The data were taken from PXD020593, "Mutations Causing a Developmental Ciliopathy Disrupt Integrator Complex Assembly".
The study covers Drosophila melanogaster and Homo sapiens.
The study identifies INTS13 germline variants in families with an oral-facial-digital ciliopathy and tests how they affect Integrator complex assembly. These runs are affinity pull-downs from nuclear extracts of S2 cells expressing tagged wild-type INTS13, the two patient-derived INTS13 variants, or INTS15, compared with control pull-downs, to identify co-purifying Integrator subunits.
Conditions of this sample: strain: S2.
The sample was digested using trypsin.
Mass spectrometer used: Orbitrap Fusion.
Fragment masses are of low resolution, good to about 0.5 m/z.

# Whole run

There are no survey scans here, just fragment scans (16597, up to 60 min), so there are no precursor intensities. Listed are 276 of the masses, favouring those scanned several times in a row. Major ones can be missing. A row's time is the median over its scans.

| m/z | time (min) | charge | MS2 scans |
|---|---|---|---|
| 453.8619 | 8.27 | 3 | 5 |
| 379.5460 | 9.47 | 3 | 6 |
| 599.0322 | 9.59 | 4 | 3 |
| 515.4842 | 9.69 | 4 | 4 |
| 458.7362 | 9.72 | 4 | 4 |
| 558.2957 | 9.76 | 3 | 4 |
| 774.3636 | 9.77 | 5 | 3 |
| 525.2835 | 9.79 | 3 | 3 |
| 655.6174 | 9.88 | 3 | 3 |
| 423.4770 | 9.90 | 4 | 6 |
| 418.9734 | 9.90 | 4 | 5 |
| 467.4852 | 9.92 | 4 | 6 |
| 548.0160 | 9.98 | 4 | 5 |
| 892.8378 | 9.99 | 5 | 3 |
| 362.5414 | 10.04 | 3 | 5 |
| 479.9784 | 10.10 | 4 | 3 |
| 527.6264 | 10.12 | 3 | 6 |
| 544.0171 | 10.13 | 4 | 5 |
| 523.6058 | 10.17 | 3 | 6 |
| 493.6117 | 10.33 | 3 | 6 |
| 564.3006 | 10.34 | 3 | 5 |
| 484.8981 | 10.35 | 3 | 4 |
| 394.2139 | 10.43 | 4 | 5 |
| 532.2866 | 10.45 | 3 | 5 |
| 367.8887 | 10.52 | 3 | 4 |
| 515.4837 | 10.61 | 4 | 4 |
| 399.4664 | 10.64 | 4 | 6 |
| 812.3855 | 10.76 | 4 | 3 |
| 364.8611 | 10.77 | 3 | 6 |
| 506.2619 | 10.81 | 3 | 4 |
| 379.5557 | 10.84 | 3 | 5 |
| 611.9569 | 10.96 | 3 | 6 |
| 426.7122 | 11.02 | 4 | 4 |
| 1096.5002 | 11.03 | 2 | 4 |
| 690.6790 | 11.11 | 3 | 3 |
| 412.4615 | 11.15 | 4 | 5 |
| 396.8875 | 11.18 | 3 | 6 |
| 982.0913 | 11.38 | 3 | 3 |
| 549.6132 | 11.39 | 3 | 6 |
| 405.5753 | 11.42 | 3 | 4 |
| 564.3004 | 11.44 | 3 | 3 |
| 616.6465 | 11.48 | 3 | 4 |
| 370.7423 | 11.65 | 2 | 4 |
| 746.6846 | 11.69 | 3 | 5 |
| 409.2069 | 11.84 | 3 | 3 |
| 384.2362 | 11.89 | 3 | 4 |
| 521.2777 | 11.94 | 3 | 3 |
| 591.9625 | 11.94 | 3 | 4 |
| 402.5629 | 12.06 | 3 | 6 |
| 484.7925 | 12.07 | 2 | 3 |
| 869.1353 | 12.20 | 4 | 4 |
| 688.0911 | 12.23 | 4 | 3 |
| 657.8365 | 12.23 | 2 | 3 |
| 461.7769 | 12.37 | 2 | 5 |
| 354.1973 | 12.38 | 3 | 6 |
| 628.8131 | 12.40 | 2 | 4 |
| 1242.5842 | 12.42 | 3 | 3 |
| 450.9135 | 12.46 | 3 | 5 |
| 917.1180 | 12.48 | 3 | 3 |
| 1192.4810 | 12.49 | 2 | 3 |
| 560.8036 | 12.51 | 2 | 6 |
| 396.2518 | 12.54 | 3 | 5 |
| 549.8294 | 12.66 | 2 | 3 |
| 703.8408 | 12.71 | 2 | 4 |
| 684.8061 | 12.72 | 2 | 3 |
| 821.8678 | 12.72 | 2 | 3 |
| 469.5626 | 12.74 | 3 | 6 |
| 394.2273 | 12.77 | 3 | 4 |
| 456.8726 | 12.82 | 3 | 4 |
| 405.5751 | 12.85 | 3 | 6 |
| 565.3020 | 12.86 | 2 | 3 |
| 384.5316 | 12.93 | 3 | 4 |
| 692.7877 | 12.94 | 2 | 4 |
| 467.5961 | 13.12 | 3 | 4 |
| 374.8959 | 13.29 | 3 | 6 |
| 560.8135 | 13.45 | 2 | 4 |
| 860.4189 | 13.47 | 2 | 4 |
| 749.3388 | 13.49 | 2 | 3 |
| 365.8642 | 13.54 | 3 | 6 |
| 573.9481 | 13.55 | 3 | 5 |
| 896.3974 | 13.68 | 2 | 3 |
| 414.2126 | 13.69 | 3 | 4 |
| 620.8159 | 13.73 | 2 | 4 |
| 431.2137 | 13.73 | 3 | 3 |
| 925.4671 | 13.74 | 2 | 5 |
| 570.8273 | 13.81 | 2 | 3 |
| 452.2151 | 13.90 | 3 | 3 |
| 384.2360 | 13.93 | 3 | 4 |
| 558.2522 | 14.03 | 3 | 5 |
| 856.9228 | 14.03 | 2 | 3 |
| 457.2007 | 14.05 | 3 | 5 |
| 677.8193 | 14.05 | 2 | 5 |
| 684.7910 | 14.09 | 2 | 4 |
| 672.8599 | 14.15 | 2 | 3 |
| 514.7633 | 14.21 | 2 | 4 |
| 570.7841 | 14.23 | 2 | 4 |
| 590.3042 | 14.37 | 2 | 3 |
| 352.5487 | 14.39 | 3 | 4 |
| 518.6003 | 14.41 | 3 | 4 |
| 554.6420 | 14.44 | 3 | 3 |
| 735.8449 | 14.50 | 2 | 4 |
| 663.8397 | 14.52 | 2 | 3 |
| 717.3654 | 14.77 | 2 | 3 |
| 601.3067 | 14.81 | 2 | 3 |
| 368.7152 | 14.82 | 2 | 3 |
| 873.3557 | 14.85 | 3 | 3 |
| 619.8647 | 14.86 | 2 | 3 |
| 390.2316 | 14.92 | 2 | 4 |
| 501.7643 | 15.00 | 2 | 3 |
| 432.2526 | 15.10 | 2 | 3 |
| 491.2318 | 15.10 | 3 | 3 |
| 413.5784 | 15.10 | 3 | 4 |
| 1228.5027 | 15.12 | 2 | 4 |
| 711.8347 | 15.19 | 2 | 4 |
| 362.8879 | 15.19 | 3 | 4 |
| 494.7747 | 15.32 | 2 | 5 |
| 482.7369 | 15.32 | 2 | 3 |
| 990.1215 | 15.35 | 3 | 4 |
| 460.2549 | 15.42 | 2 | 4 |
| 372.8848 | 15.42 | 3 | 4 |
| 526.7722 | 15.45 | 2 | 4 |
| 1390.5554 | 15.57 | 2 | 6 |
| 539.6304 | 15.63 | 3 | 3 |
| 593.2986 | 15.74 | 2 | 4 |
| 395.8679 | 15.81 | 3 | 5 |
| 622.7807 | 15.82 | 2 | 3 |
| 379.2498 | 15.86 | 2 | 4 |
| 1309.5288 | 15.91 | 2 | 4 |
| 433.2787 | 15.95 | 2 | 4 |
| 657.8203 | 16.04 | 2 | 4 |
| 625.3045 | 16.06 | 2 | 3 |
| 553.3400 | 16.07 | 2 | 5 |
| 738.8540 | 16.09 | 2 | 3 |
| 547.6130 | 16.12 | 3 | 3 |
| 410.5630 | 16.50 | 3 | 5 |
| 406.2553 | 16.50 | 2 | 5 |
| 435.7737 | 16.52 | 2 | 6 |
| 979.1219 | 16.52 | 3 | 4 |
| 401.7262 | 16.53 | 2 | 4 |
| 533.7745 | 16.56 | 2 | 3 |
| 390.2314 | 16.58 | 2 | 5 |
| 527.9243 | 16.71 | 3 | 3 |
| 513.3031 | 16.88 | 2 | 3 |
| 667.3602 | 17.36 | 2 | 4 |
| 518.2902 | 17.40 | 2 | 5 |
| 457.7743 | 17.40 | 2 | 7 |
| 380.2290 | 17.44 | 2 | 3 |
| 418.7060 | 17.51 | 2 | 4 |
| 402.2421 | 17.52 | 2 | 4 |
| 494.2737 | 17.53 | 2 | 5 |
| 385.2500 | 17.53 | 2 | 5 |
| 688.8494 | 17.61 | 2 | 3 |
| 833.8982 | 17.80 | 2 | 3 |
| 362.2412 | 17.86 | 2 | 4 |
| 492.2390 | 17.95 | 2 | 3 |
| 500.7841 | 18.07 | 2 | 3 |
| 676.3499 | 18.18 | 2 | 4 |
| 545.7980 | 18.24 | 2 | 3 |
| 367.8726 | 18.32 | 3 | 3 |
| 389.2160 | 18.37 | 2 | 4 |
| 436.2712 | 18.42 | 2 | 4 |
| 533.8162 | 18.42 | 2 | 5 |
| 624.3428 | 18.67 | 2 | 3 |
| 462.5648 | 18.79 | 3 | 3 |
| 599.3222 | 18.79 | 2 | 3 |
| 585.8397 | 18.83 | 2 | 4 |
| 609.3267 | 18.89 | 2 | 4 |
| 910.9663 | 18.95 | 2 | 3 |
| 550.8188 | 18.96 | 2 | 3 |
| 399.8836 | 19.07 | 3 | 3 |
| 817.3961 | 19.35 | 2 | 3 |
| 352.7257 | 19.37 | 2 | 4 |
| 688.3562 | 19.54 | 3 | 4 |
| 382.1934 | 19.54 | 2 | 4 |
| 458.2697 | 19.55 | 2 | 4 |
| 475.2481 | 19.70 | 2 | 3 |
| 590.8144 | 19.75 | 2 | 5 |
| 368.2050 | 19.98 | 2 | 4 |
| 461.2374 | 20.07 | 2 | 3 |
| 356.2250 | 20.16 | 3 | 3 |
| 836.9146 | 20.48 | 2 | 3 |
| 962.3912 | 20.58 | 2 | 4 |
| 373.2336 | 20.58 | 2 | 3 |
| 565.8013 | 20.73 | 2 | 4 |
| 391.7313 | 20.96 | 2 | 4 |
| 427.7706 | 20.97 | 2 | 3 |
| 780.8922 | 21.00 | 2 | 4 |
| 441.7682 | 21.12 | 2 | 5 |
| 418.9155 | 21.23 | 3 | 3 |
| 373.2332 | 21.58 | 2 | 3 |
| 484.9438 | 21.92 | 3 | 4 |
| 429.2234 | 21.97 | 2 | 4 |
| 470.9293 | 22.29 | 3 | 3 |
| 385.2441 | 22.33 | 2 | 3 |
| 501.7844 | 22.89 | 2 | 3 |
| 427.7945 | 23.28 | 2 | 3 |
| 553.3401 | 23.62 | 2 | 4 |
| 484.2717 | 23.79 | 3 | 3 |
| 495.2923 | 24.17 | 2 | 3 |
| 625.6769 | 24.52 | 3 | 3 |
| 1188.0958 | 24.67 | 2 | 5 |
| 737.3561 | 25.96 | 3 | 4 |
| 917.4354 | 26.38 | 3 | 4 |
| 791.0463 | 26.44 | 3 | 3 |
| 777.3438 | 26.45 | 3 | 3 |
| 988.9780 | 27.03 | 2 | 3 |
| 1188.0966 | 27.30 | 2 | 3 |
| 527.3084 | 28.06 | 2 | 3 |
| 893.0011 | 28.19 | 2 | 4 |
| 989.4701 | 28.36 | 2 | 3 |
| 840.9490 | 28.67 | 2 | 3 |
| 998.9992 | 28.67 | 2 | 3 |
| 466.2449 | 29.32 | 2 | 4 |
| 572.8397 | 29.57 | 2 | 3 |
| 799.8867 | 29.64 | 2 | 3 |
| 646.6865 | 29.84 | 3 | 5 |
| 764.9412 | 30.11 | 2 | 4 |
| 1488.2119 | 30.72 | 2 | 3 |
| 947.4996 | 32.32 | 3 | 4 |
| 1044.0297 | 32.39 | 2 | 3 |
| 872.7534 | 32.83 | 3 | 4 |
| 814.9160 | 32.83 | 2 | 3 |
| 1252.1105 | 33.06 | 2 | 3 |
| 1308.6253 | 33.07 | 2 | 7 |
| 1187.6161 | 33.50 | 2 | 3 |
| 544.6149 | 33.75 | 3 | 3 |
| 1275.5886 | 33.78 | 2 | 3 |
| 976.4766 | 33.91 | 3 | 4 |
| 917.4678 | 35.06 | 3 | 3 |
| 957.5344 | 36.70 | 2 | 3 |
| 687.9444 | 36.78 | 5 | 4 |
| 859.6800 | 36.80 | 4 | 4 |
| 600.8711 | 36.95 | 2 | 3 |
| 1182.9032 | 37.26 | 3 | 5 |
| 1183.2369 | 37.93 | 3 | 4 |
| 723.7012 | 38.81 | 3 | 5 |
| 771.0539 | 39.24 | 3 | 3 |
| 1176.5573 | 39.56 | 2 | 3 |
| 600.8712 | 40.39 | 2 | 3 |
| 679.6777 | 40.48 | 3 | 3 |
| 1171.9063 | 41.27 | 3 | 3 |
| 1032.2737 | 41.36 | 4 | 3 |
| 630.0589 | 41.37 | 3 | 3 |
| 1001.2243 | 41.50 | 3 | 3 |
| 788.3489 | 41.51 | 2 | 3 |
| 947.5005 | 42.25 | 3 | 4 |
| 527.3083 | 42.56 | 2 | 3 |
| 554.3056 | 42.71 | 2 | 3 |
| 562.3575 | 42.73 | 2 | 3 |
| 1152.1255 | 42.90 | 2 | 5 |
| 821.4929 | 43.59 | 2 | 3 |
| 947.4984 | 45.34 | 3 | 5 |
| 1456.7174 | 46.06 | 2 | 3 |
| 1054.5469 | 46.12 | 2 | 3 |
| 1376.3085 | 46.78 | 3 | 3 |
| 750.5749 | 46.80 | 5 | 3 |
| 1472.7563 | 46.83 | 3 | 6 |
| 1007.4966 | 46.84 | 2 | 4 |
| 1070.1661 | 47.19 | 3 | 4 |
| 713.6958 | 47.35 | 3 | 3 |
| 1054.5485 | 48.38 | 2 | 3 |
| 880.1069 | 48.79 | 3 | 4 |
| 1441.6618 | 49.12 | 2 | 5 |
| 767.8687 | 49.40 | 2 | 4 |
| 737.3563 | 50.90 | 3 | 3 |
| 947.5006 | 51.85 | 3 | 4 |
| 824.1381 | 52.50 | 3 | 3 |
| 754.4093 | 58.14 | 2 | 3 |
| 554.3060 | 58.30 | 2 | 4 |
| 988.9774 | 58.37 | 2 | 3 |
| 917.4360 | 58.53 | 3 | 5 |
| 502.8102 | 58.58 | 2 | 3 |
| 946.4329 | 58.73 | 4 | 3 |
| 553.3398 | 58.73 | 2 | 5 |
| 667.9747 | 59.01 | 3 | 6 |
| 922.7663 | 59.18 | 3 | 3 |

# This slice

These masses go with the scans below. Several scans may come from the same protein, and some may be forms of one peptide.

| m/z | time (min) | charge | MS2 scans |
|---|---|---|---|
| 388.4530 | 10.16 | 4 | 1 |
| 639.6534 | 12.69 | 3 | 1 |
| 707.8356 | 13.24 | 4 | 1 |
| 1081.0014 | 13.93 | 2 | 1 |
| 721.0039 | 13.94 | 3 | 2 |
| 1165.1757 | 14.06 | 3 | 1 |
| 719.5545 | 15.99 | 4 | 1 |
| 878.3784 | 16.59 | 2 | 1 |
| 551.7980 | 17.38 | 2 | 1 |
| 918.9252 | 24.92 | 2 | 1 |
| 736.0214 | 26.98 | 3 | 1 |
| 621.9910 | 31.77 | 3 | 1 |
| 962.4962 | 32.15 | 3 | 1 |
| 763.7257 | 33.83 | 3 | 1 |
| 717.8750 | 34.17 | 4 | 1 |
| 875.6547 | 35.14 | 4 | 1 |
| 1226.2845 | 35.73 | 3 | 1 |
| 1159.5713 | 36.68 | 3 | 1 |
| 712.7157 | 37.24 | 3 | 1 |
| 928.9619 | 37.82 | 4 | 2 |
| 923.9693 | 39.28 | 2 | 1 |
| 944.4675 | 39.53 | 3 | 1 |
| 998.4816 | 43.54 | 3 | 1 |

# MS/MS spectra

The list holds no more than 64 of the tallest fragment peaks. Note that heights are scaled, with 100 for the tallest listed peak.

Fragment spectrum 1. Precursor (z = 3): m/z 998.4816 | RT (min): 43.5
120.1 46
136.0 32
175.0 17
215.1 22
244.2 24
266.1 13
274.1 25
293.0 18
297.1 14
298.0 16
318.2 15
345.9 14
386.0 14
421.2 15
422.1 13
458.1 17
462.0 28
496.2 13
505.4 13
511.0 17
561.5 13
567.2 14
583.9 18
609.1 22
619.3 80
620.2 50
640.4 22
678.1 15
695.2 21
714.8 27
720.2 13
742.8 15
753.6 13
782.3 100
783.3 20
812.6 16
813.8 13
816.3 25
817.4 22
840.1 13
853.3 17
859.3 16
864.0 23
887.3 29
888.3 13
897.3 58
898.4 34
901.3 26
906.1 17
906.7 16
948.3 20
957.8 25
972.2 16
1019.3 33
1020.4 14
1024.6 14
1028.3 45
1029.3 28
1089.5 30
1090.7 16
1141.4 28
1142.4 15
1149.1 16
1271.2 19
Best match: unknown

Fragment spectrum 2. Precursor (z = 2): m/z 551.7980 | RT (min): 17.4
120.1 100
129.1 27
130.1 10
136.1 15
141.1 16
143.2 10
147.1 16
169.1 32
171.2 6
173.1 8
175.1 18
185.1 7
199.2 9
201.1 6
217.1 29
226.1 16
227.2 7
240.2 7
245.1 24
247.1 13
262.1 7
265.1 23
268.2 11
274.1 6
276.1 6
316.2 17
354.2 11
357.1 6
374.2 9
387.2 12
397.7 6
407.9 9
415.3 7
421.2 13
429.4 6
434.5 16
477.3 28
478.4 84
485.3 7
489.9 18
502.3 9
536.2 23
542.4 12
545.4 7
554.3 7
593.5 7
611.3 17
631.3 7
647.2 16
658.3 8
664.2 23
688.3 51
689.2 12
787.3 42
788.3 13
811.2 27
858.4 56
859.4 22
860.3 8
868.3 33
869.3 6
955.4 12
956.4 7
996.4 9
Best match: FPAVGEQNIK (confidence 0.99)
Source protein: UDP-N-acetylglucosamine--peptide N-acetylglucosaminyltransferase 110 kDa subunit (sxc, Q7KJA9)
Identified fragments: 478.4 y9++; 858.4 y8; 688.3 y6; 787.3 y7; 217.1 a2; 129.1 y1-H2O; 245.1 b2; 859.4 y8 13C; 316.2 b3; 147.1 y1; 788.3 y7 13C; 955.4 y9; 689.2 y6 13C; 387.2 a4; 374.2 y3; 502.3 y4; 485.3 y4-NH3; 415.3 b4; 631.3 y5; 357.1 y3-NH3

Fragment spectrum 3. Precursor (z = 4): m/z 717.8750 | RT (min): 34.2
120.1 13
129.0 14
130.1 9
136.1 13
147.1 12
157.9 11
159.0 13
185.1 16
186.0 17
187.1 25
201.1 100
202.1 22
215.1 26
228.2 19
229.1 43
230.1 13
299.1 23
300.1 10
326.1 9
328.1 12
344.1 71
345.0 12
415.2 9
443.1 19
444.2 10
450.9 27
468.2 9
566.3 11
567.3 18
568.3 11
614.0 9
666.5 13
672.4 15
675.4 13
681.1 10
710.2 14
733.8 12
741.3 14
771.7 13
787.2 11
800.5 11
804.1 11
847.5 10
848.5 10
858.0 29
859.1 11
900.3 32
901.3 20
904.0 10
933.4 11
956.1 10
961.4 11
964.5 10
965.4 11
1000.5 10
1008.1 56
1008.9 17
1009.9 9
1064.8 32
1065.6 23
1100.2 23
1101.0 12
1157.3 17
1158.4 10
Best match: DLDVLNALSNVDIDKETLPHVYAWK (confidence 0.99)
Source protein: Ankyrin repeat and LEM domain-containing protein 2 homolog (Ankle2, Q8MQX9)
Identified fragments: 201.1 a2; 344.1 b3; 1008.1 y17++; 229.1 b2; 1064.8 y18++; 900.3 y7; 858.0 y14++; 450.9 y7++; 1100.2 y19++; 901.3 y7 13C; 443.1 b4; 567.3 y4; 1157.3 y20++; 741.3 b7; 129.0 y1-H2O; 136.1 imm. Y; 159.0 imm. W; 147.1 y1; 800.5 y13++; 964.5 y16++; 326.1 b3-H2O; 415.2 a4

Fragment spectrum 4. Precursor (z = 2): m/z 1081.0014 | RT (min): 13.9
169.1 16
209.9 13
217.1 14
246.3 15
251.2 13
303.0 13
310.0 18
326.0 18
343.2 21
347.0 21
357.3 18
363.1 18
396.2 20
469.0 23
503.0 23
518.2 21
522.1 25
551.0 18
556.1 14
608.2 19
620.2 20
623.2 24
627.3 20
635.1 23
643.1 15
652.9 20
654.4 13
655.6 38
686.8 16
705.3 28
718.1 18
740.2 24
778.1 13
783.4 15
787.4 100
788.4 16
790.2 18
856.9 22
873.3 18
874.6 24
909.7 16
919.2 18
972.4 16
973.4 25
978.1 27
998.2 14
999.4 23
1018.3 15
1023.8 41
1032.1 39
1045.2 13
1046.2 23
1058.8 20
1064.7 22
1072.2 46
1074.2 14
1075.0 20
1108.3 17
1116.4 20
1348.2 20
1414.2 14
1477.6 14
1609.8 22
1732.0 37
Best match: GGGGGGSGALSDGDGSGKPLVDSEK (confidence 0.90)
Source protein: Activator protein 4 (crp, Q9V406)
Identified fragments: 787.4 y7; 1072.2 precursor-H2O++; 1023.8 y23++; 1732.0 y18; 740.2 b11-H2O; 469.0 b8-H2O; 343.2 b6; 1116.4 y11; 363.1 y3; 873.3 b12; 972.4 y9; 788.4 y7 13C

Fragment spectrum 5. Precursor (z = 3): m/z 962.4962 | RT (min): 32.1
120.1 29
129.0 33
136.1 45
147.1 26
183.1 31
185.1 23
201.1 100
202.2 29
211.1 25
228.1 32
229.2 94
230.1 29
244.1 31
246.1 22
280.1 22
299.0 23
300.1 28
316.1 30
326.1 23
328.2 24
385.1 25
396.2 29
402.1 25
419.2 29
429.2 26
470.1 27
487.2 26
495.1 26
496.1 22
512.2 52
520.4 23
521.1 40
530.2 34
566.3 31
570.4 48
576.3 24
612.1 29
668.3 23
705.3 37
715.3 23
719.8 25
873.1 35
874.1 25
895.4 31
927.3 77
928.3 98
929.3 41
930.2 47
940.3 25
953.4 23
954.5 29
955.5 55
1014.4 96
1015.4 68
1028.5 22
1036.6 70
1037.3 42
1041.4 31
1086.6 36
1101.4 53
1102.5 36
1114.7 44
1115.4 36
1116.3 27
Best match: QQSSVVDNVTVINATDLSPLVENTDVK (confidence 0.90)
Source protein: UDP-N-acetylglucosamine--peptide N-acetylglucosaminyltransferase 110 kDa subunit (sxc, Q7KJA9)
Identified fragments: 1014.4 y9; 229.2 a2; 1015.4 y9 13C; 1101.4 y10; 705.3 y6; 1102.5 y10 13C; 530.2 b5; 129.0 y1-H2O or b2++; 228.1 y2-H2O; 1041.4 b20++; 316.1 a3; 612.1 b6-NH3; 147.1 y1; 940.3 b9-NH3; 576.3 y5; 326.1 b3-H2O; 246.1 y2

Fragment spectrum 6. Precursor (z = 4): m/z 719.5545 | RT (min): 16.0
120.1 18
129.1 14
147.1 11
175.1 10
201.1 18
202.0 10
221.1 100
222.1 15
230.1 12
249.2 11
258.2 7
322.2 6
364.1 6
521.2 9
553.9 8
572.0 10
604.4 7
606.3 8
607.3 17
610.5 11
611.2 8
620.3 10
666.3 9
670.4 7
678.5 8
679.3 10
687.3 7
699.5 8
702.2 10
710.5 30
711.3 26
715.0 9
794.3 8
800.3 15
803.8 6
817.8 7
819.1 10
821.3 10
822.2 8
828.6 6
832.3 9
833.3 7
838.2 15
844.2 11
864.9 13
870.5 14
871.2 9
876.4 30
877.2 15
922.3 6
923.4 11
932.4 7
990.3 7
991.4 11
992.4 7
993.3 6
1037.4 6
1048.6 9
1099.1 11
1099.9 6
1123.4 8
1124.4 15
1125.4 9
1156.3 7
Best match: TFDNSNTNTEDKTHNYNDMDELEK (confidence 0.99)
Source protein: Transforming acidic coiled-coil protein, isoform K (tacc, A0A0B4JD97)
Identified fragments: 221.1 a2; 120.1 imm. F; 838.2 y21+++; 1124.4 b10; 800.3 y20+++; 129.1 y1-H2O; 147.1 y1; 249.2 b2; 1099.1 y18++; 991.4 y16++; 679.3 b6; 819.1 y13++; 1125.4 b10 13C; 1048.6 y17++; 699.5 y17+++; 258.2 y2-H2O; 364.1 b3

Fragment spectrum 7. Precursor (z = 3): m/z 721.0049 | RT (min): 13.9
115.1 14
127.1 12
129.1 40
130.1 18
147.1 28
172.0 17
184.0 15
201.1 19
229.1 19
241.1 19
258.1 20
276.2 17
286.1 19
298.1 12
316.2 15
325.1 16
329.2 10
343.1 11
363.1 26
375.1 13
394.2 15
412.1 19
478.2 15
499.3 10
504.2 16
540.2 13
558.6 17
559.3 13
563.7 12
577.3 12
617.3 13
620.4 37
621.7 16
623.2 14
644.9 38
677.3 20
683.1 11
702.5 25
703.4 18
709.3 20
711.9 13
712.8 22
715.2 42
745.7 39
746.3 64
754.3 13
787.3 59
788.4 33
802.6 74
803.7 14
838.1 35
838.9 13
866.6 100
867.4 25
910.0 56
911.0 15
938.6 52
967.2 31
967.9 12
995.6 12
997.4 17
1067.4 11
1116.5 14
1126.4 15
Same neutral mass as scan 4, in a different charge state and at about the same time. The peaks in common include that scan's b6, y3, y7 and y11.
Best match: GGGGGGSGALSDGDGSGKPLVDSEK (confidence 0.99)
Source protein: Activator protein 4 (crp, Q9V406)
Identified fragments: 866.6 y18++; 802.6 y16++; 746.3 y15++; 787.3 y7; 910.0 y19++; 938.6 y20++; 715.2 precursor-H2O+++; 129.1 y1-H2O; 644.9 y13++; 838.1 y17++; 788.4 y7 13C; 967.2 y21++; 147.1 y1; 363.1 y3; 702.5 y14++; 258.1 y2-H2O or a5; 286.1 b5; 201.1 a4; 412.1 b7-H2O; 229.1 b4; 172.0 b3; 276.2 y2; 325.1 b6-H2O; 478.2 y4; 394.2 y7++; 115.1 b2; 1116.5 y11; 540.2 b9-H2O; 577.3 y5; 995.6 y22++; 343.1 b6; 683.1 y23+++

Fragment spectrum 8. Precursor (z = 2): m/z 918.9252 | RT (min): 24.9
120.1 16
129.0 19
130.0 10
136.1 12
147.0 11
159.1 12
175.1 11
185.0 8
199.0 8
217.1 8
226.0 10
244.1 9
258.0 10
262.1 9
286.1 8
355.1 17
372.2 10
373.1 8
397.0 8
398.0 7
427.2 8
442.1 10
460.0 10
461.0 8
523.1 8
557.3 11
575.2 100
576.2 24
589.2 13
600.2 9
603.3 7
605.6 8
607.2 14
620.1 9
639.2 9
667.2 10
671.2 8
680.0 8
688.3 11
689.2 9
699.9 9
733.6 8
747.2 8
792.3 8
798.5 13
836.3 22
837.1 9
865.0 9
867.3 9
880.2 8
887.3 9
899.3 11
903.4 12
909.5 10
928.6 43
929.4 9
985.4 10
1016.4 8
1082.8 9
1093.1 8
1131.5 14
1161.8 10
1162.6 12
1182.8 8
Best match: ESENFVDLSQIPC[+57.0215]NGK (confidence 0.99)
Source protein: UDP-N-acetylglucosamine--peptide N-acetylglucosaminyltransferase 110 kDa subunit (sxc, Q7KJA9)
Identified fragments: 575.2 y5; 576.2 y5 13C; 129.0 y1-H2O; 120.1 imm. F; 607.2 b5; 1131.5 y10 or b10-H2O; 589.2 b5-H2O; 903.4 y8; 688.3 y6; 147.0 y1; 442.1 b4-H2O; 460.0 b4; 199.0 b2-H2O; 1016.4 y9; 217.1 b2; 671.2 y6-NH3

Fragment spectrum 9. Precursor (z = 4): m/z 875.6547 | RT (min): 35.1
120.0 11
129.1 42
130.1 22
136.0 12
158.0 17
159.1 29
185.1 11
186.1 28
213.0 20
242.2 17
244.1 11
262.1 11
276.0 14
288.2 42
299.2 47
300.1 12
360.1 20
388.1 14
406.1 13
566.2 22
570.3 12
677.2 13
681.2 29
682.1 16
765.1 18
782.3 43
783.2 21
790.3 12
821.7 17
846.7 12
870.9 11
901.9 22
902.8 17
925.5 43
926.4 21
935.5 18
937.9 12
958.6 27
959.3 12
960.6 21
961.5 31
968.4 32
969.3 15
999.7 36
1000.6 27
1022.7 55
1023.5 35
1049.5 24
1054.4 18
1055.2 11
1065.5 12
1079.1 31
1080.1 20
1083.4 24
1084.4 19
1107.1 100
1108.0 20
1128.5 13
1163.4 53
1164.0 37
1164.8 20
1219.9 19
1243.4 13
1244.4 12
Best match: LKPDFPDAYC[+57.0215]NLAHC[+57.0215]LQIVC[+57.0215]DWTDYDIR via the M+1 peak (confidence 0.99)
Source protein: UDP-N-acetylglucosamine--peptide N-acetylglucosaminyltransferase 110 kDa subunit (sxc, Q7KJA9)
Identified fragments: 1022.7 b17++; 782.3 y6; 288.2 y2; 968.4 y7; 1079.1 b18++; 159.1 imm. W; 681.2 y5; 958.6 b16++; 1083.4 y8; 901.9 b15++; 566.2 y4; 783.2 y6 13C; 1084.4 y8 13C; 1054.4 y25+++; 242.2 b2; 821.7 b14++; 158.0 y1-NH3; 682.1 y5 13C; 969.3 y7 13C; 1243.4 y9; 1128.5 b19++; 136.0 imm. Y; 1244.4 y9 13C; 120.0 imm. F; 870.9 precursor-H2O++++

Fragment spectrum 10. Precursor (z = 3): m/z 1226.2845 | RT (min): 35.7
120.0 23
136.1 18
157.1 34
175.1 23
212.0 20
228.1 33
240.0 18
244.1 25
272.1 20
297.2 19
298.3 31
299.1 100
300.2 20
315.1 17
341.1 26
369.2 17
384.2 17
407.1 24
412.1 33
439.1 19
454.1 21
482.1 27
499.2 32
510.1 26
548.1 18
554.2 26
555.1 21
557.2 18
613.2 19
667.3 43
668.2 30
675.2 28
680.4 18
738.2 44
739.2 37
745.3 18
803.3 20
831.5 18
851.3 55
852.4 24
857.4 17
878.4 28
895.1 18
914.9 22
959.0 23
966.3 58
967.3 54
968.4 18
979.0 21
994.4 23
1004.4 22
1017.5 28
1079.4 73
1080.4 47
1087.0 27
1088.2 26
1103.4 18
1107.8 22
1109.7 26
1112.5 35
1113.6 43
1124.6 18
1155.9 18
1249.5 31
Best match: ALNLSPNNAVVHGNLAC[+57.0215]VYYEQGLIDLAIDTYR (confidence 0.90)
Source protein: UDP-N-acetylglucosamine--peptide N-acetylglucosaminyltransferase 110 kDa subunit (sxc, Q7KJA9)
Identified fragments: 299.1 b3; 1079.4 y9; 966.3 y8; 851.3 y7; 1080.4 y9 13C; 738.2 y6; 667.3 y5; 157.1 a2; 412.1 b4; 499.2 b5; 1249.5 y11; 878.4 b9-NH3; 482.1 b5-NH3; 554.2 y4; 852.4 y7 13C; 994.4 b10; 175.1 y1; 1004.4 b19++; 439.1 y3; 136.1 imm. Y

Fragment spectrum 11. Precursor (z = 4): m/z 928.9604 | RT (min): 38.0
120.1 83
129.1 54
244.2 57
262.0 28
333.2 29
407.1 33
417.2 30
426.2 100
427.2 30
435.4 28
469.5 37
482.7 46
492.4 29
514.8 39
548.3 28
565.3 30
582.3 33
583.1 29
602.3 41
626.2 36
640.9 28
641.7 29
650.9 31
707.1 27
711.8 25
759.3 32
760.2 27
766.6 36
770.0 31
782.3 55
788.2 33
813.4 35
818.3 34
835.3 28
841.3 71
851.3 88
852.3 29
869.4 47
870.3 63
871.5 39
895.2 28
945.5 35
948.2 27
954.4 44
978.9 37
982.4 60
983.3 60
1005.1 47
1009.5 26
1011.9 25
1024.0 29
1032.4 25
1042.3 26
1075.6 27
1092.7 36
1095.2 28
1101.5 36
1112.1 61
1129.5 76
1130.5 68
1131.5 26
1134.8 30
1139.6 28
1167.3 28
Best match: not identified

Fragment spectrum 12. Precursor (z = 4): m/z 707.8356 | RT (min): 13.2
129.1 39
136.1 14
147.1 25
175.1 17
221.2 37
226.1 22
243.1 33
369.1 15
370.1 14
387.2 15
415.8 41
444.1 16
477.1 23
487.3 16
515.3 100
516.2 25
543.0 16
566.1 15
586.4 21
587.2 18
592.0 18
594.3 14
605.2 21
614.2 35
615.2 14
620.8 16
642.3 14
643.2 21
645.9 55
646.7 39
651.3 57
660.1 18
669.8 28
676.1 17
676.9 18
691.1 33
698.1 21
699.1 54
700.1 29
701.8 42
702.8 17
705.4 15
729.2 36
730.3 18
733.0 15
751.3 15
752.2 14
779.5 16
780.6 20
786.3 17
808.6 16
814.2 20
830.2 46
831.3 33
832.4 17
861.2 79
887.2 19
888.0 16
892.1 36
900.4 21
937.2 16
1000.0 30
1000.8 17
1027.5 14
Best match: RSVTAVDGNEQLYHQQGDPQQSNEK (confidence 0.99)
Source protein: Lamin Dm0 (Lam, P08928)
Identified fragments: 515.3 b5 or b10++; 830.2 y7; 415.8 y7++; 129.1 a1 or y1-H2O; 729.2 b7; 614.2 b6; 1000.0 b18++; 147.1 y1; 477.1 y4; 605.2 y5; 900.4 b9 or y15++; 698.1 y12++; 730.3 b7 13C; 786.3 b8; 444.1 b4; 615.2 b6 13C; 136.1 imm. Y

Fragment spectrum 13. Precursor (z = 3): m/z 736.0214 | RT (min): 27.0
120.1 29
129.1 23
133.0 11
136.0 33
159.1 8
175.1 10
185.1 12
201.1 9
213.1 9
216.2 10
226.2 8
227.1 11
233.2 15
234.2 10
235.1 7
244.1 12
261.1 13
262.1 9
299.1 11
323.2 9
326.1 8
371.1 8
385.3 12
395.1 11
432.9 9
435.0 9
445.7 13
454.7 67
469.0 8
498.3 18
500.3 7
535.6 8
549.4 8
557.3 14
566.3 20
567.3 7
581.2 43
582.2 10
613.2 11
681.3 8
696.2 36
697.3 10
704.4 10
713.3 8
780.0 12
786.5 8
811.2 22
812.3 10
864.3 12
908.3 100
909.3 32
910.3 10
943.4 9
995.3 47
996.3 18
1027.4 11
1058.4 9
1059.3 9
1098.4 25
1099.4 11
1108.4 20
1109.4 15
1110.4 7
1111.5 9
Best match: SKVEIFC[+57.0215]YALSPDDGTTFR (confidence 0.99)
Source protein: UDP-N-acetylglucosamine--peptide N-acetylglucosaminyltransferase 110 kDa subunit (sxc, Q7KJA9)
Identified fragments: 908.3 y8; 454.7 y8++; 995.3 y9; 581.2 y5; 696.2 y6; 136.0 imm. Y; 909.3 y8 13C; 120.1 imm. F; 1098.4 b9; 811.2 y7; 1108.4 y10; 996.3 y9 13C; 498.3 y9++; 1109.4 y10 13C; 557.3 b5; 864.3 b7; 1099.4 b9 13C; 1027.4 b8; 582.2 y5 13C; 216.2 b2; 704.4 b6; 812.3 y7 13C; 697.3 y6 13C; 175.1 y1; 943.4 b17++; 432.9 b7++

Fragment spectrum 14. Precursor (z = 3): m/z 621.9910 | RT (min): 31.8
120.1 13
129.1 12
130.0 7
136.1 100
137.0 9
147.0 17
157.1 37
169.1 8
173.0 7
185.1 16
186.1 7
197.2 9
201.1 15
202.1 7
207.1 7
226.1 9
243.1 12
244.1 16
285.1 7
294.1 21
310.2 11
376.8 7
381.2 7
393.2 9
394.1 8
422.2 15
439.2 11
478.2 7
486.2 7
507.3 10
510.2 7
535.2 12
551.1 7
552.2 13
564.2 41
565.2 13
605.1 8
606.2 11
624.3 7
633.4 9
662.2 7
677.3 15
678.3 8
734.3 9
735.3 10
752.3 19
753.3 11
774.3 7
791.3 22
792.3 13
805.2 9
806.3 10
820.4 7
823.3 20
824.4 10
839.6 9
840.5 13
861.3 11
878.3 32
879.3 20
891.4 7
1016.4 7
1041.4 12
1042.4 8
Best match: QNPVLAEAYSNLGNVFK (confidence 0.99)
Source protein: UDP-N-acetylglucosamine--peptide N-acetylglucosaminyltransferase 110 kDa subunit (sxc, Q7KJA9)
Identified fragments: 136.1 imm. Y; 564.2 y5; 878.3 y8; 791.3 y7; 294.1 y2; 879.3 y8 13C; 823.3 b8; 752.3 b7; 147.0 y1; 422.2 b4-NH3; 677.3 y6; 120.1 imm. F; 792.3 y7 13C; 565.2 y5 13C; 552.2 b5; 535.2 b5-NH3; 1041.4 y9; 243.1 b2; 439.2 b4; 606.2 b6-NH3; 753.3 b7 13C; 861.3 y8-NH3; 824.4 b8 13C; 507.3 y4; 735.3 b7-NH3; 734.3 b7-H2O; 226.1 b2-NH3; 393.2 y3; 197.2 y3++; 1042.4 y9 13C; 678.3 y6 13C; 774.3 y7-NH3

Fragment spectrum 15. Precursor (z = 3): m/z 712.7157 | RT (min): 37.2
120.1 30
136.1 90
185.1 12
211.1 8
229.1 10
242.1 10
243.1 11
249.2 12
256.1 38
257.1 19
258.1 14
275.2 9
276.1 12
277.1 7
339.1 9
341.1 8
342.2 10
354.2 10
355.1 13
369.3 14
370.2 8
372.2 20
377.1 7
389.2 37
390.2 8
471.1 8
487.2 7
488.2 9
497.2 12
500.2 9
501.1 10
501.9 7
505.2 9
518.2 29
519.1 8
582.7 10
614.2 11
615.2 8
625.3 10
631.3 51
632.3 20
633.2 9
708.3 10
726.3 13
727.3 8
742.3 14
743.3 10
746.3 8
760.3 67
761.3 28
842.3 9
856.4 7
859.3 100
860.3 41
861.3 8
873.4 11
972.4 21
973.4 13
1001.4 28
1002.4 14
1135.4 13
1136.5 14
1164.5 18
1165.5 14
Best match: AAILQQTFQYIVELENQK (confidence 0.99)
Source protein: Activator protein 4 (crp, Q9V406)
Identified fragments: 859.3 y7; 136.1 imm. Y; 760.3 y6; 631.3 y5; 860.3 y7 13C; 256.1 b3; 389.2 y3; 120.1 imm. F; 518.2 y4; 761.3 y6 13C; 1001.4 b9; 972.4 y8; 372.2 y3-NH3; 1164.5 b10; 369.3 b4; 1002.4 b9 13C; 742.3 y6-H2O; 1165.5 b10 13C; 973.4 y8 13C; 726.3 b7; 1135.4 y9; 497.2 b5; 873.4 b8; 614.2 y5-NH3; 625.3 b6; 501.1 y4-NH3 or b9++; 708.3 b7-H2O; 582.7 b10++; 500.2 y4-H2O; 275.2 y2; 341.1 a4; 519.1 y4 13C; 390.2 y3 13C; 727.3 b7 13C; 487.2 y8++; 856.4 b8-NH3

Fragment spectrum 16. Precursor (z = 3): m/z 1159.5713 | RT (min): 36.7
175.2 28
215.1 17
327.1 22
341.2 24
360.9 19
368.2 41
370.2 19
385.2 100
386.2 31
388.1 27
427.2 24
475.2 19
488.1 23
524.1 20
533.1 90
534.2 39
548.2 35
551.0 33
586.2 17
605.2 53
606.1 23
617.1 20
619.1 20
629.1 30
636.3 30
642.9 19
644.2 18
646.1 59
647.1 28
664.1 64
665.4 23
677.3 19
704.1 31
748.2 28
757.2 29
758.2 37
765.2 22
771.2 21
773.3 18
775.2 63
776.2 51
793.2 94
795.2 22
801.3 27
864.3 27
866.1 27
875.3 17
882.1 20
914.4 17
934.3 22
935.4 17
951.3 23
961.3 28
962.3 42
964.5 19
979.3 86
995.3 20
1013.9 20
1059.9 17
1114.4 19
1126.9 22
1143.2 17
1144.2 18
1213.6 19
Best match: no reliable match

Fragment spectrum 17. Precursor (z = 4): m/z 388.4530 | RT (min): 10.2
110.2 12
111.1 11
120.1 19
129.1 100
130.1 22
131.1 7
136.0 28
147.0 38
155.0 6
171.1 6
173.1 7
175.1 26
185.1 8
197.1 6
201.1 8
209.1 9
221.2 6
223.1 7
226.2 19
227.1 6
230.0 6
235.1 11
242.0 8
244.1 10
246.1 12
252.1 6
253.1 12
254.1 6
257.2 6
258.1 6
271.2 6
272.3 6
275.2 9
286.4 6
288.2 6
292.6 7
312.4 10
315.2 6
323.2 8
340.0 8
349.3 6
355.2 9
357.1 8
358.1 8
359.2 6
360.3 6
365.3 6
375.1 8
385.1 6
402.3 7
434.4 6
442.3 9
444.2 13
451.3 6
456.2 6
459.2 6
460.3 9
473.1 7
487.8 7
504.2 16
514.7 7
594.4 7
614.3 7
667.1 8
Best match: unknown

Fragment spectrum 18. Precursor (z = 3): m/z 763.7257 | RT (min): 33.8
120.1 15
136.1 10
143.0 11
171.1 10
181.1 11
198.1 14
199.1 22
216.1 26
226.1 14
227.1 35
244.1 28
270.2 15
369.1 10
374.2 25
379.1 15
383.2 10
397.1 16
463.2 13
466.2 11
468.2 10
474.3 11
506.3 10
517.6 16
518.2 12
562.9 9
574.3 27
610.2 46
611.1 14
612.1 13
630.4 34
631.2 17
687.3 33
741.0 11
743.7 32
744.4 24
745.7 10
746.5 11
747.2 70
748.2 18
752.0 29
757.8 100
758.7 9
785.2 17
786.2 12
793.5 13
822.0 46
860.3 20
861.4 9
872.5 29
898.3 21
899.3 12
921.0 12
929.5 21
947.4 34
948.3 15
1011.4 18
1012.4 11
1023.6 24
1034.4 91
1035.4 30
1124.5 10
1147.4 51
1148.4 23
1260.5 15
Best match: QDSTNTGVLLLLSSIHFQC[+57.0215]R (confidence 0.99)
Source protein: UDP-N-acetylglucosamine--peptide N-acetylglucosaminyltransferase 110 kDa subunit (sxc, Q7KJA9)
Identified fragments: 757.8 precursor-H2O+++; 1034.4 y8; 747.2 y5; 1147.4 y9; 822.0 y14++; 610.2 y4; 947.4 y7; 687.3 y11++; 743.7 y12++; 1035.4 y8 13C; 872.5 y15++; 244.1 b2; 574.3 y9++; 216.1 a2; 374.2 y5++; 1023.6 y18++; 1148.4 y9 13C; 898.3 b9-H2O; 929.5 y16++; 860.3 y6; 748.2 y5 13C; 120.1 imm. F; 1260.5 y10; 948.3 y7 13C; 226.1 b2-H2O; 611.1 y4 13C; 463.2 y3; 793.5 y13++; 899.3 b9-H2O 13C; 474.3 y7++; 1124.5 b11-H2O; 506.3 b10-H2O++; 861.4 y6 13C; 562.9 b11-H2O++

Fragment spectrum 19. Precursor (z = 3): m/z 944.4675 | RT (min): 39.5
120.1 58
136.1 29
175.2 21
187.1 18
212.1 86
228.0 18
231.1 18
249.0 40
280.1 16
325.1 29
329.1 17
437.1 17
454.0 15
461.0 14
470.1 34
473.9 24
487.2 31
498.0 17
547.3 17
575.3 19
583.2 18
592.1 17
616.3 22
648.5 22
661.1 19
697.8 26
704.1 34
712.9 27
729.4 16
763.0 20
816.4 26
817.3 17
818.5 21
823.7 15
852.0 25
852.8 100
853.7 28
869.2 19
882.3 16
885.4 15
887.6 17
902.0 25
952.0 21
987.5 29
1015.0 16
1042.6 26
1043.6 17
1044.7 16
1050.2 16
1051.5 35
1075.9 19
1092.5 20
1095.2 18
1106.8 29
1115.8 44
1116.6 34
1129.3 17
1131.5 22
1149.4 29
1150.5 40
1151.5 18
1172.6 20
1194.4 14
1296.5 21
Best match: EFPNLEQAESYVQFGFESIEALKR (confidence 0.99)
Source protein: Ankyrin repeat and LEM domain-containing protein 2 homolog (Ankle2, Q8MQX9)
Identified fragments: 852.8 y22+++; 120.1 imm. F; 1115.8 y19++; 249.0 a2; 1051.5 y18++; 704.1 b12++ or y12-H2O++; 487.2 y4; 136.1 imm. Y; 987.5 y17++; 1149.4 y10; 712.9 y12++; 816.4 y7; 1131.5 y10-H2O; 616.3 y5; 952.0 y16++; 175.2 y1; 1296.5 y11; 1172.6 y20++; 1092.5 y9; 575.3 y10++; 583.2 b5-H2O; 592.1 y15+++; 887.6 y15++; 817.3 y7 13C; 729.4 y6

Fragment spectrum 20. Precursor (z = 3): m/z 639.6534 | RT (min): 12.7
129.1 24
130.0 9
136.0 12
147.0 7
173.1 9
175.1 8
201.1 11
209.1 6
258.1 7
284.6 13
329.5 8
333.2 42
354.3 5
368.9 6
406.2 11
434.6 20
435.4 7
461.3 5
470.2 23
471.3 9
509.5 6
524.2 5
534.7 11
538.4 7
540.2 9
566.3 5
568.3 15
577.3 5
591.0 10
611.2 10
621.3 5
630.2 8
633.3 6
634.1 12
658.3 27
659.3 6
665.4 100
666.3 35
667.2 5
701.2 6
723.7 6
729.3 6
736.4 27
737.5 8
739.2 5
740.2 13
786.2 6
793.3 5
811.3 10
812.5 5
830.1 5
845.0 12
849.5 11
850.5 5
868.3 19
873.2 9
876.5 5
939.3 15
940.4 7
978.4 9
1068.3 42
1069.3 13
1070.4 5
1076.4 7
Best match: HVDGDSEAGAELAPPPAKR (confidence 0.99)
Source protein: JIL-1 anchoring and stabilizing protein, isoform A (Jasper, Q9VAA9)
Identified fragments: 665.4 y6; 333.2 y6++; 1068.3 b11; 666.3 y6 13C; 736.4 y7; 470.2 b10++; 434.6 b9++; 868.3 b9; 568.3 y5; 939.3 b10; 1069.3 b11 13C; 740.2 b7; 284.6 y5++; 849.5 y8; 534.7 b11++; 406.2 b8++; 611.2 b6; 811.3 b8; 591.0 b12++; 978.4 y9; 471.3 y4; 175.1 y1; 737.5 y7 13C; 940.4 b10 13C; 723.7 b15++; 209.1 a2; 793.3 b8-H2O; 461.3 b10-H2O++; 850.5 y8 13C; 524.2 b5

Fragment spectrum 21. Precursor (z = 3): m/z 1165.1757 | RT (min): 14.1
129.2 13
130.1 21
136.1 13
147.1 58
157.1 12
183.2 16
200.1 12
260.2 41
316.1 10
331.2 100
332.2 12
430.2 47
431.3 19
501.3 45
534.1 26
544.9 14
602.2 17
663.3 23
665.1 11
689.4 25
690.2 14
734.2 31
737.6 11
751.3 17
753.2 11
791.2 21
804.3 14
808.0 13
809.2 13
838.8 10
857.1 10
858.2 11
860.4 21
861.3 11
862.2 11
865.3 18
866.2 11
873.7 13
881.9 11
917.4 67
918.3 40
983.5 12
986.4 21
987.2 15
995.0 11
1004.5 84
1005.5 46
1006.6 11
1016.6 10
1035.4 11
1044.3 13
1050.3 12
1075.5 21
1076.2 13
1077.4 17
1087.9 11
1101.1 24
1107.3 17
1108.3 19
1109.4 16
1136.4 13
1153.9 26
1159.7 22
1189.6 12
Best match: QVGEHEAGGSGDGGGTNSGGNYNDSNASGGNSTAVAIK (confidence 0.90)
Source protein: Activator protein 4 (crp, Q9V406)
Identified fragments: 331.2 y3; 1004.5 y11; 917.4 y10; 147.1 y1; 430.2 y4; 1005.5 y11 13C; 501.3 y5; 260.2 y2; 918.3 y10 13C; 734.2 b7-NH3; 534.1 b5-NH3; 689.4 y7; 663.3 b6-NH3; 860.4 y9; 1075.5 y12; 431.3 y4 13C; 865.3 b9; 751.3 b7; 602.2 y6; 136.1 imm. Y; 200.1 a2; 1189.6 y13; 995.0 b22++; 861.3 y9 13C; 866.2 b9 13C

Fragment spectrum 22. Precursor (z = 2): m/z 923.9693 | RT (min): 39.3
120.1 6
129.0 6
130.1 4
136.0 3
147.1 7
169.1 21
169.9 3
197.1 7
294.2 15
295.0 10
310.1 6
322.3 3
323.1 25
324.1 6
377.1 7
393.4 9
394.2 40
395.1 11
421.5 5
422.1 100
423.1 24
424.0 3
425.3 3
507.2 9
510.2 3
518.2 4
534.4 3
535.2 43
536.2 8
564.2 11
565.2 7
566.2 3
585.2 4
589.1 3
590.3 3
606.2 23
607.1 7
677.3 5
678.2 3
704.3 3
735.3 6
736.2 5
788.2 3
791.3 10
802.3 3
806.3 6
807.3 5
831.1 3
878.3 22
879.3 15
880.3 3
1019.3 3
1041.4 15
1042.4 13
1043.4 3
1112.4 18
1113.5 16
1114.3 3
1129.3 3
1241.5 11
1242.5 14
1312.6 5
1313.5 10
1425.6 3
Relative to scan 14, this peptide measures about 17.03 Da lighter. The peaks in common include scan 14's y1, y2, y4, y5, y6, y7, y8 and y9. Moved by the same mass: that scan's b4 to 422.1, b5 to 535.2, b7 to 735.3, b8 to 806.3.
Best match: [-17.0265]-QNPVLAEAYSNLGNVFK (confidence 0.99)
Source protein: UDP-N-acetylglucosamine--peptide N-acetylglucosaminyltransferase 110 kDa subunit (sxc, Q7KJA9)
Identified fragments: 422.1 b4; 535.2 b5; 394.2 a4; 323.1 b3; 423.1 b4 13C; 606.2 b6; 878.3 y8; 1112.4 y10; 1113.5 y10 13C; 879.3 y8 13C; 294.2 y2; 1041.4 y9; 1042.4 y9 13C; 1241.5 y11; 564.2 y5; 791.3 y7; 507.2 y4; 536.2 b5 13C; 147.1 y1; 607.1 b6 13C; 806.3 b8; 735.3 b7; 129.0 y1-H2O; 120.1 imm. F; 677.3 y6; 518.2 b5-NH3; 589.1 b6-NH3; 136.0 imm. Y; 1425.6 y13; 788.2 b8-H2O; 802.3 y15-H2O++

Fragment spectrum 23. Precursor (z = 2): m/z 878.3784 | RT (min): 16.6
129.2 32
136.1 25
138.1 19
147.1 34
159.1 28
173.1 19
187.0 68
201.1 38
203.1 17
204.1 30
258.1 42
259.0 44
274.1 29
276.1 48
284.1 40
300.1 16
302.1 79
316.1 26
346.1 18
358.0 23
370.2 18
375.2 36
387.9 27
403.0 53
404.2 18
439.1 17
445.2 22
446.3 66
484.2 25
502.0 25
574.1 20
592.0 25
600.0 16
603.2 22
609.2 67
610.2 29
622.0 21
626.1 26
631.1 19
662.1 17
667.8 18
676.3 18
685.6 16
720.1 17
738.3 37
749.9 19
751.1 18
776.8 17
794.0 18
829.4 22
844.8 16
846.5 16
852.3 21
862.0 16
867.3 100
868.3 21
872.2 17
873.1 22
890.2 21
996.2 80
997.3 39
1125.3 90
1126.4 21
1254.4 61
Best match: VSDAEEEEEEYAVEK (confidence 0.99)
Source protein: Heterochromatin protein 1 (Su(var)205, P05205)
Identified fragments: 867.3 y7; 1125.3 y9; 996.2 y8; 302.1 b3; 187.0 b2; 609.2 y5; 446.3 y4; 1254.4 y10; 276.1 y2; 258.1 y2-H2O; 284.1 b3-H2O; 997.3 y8 13C; 738.3 y6; 375.2 y3; 147.1 y1; 274.1 a3; 610.2 y5 13C; 159.1 a2; 484.2 b5-H2O; 502.0 b5; 136.1 imm. Y; 603.2 a6; 868.3 y7 13C; 1126.4 y9 13C; 631.1 b6

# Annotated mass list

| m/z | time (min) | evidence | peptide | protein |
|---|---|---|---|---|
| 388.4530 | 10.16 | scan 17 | not assigned | - |
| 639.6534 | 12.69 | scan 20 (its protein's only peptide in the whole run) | HVDGDSEAGAELAPPPAKR | Jasper (rests on one peptide) |
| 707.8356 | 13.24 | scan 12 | RSVTAVDGNEQLYHQQGDPQQSNEK | Lam |
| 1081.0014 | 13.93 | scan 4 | GGGGGGSGALSDGDGSGKPLVDSEK | crp |
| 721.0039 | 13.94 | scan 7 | GGGGGGSGALSDGDGSGKPLVDSEK | crp |
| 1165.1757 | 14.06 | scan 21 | QVGEHEAGGSGDGGGTNSGGNYNDSNASGGNSTAVAIK | crp |
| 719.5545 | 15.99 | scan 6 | TFDNSNTNTEDKTHNYNDMDELEK | tacc |
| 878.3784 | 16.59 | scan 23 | VSDAEEEEEEYAVEK | Su(var)205 |
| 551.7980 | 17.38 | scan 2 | FPAVGEQNIK | sxc |
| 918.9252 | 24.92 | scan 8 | ESENFVDLSQIPC[+57.0215]NGK | sxc |
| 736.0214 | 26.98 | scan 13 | SKVEIFC[+57.0215]YALSPDDGTTFR | sxc |
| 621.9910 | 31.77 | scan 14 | QNPVLAEAYSNLGNVFK | sxc |
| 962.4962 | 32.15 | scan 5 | QQSSVVDNVTVINATDLSPLVENTDVK | sxc |
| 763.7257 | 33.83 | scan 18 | QDSTNTGVLLLLSSIHFQC[+57.0215]R | sxc |
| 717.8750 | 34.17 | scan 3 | DLDVLNALSNVDIDKETLPHVYAWK | Ankle2 |
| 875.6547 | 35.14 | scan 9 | LKPDFPDAYC[+57.0215]NLAHC[+57.0215]LQIVC[+57.0215]DWTDYDIR via the M+1 peak | sxc |
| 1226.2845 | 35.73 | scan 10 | ALNLSPNNAVVHGNLAC[+57.0215]VYYEQGLIDLAIDTYR | sxc |
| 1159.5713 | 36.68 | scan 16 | not assigned | - |
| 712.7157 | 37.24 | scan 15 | AAILQQTFQYIVELENQK | crp |
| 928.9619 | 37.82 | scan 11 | not assigned | - |
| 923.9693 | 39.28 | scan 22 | [-17.0265]-QNPVLAEAYSNLGNVFK | sxc |
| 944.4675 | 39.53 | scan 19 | EFPNLEQAESYVQFGFESIEALKR | Ankle2 |
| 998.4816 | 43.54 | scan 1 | not assigned | - |

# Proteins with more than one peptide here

- Scans 2, 5, 8, 9, 10, 13, 14, 18 and 22: 8 peptides of UDP-N-acetylglucosamine--peptide N-acetylglucosaminyltransferase 110 kDa subunit (sxc, Q7KJA9). These scans cover residues 79-98, 113-129, 280-312, 487-514, 612-630, 636-651, 753-779 and 898-907 of its 1059 residues.
- Scans 3 and 19: 2 peptides of Ankyrin repeat and LEM domain-containing protein 2 homolog (Ankle2, Q8MQX9). These scans cover residues 106-129 and 1002-1026 of its 1174 residues.
- Scans 4, 7, 15 and 21: 3 peptides of Activator protein 4 (crp, Q9V406). These scans cover residues 70-94, 134-151 and 164-201 of its 631 residues.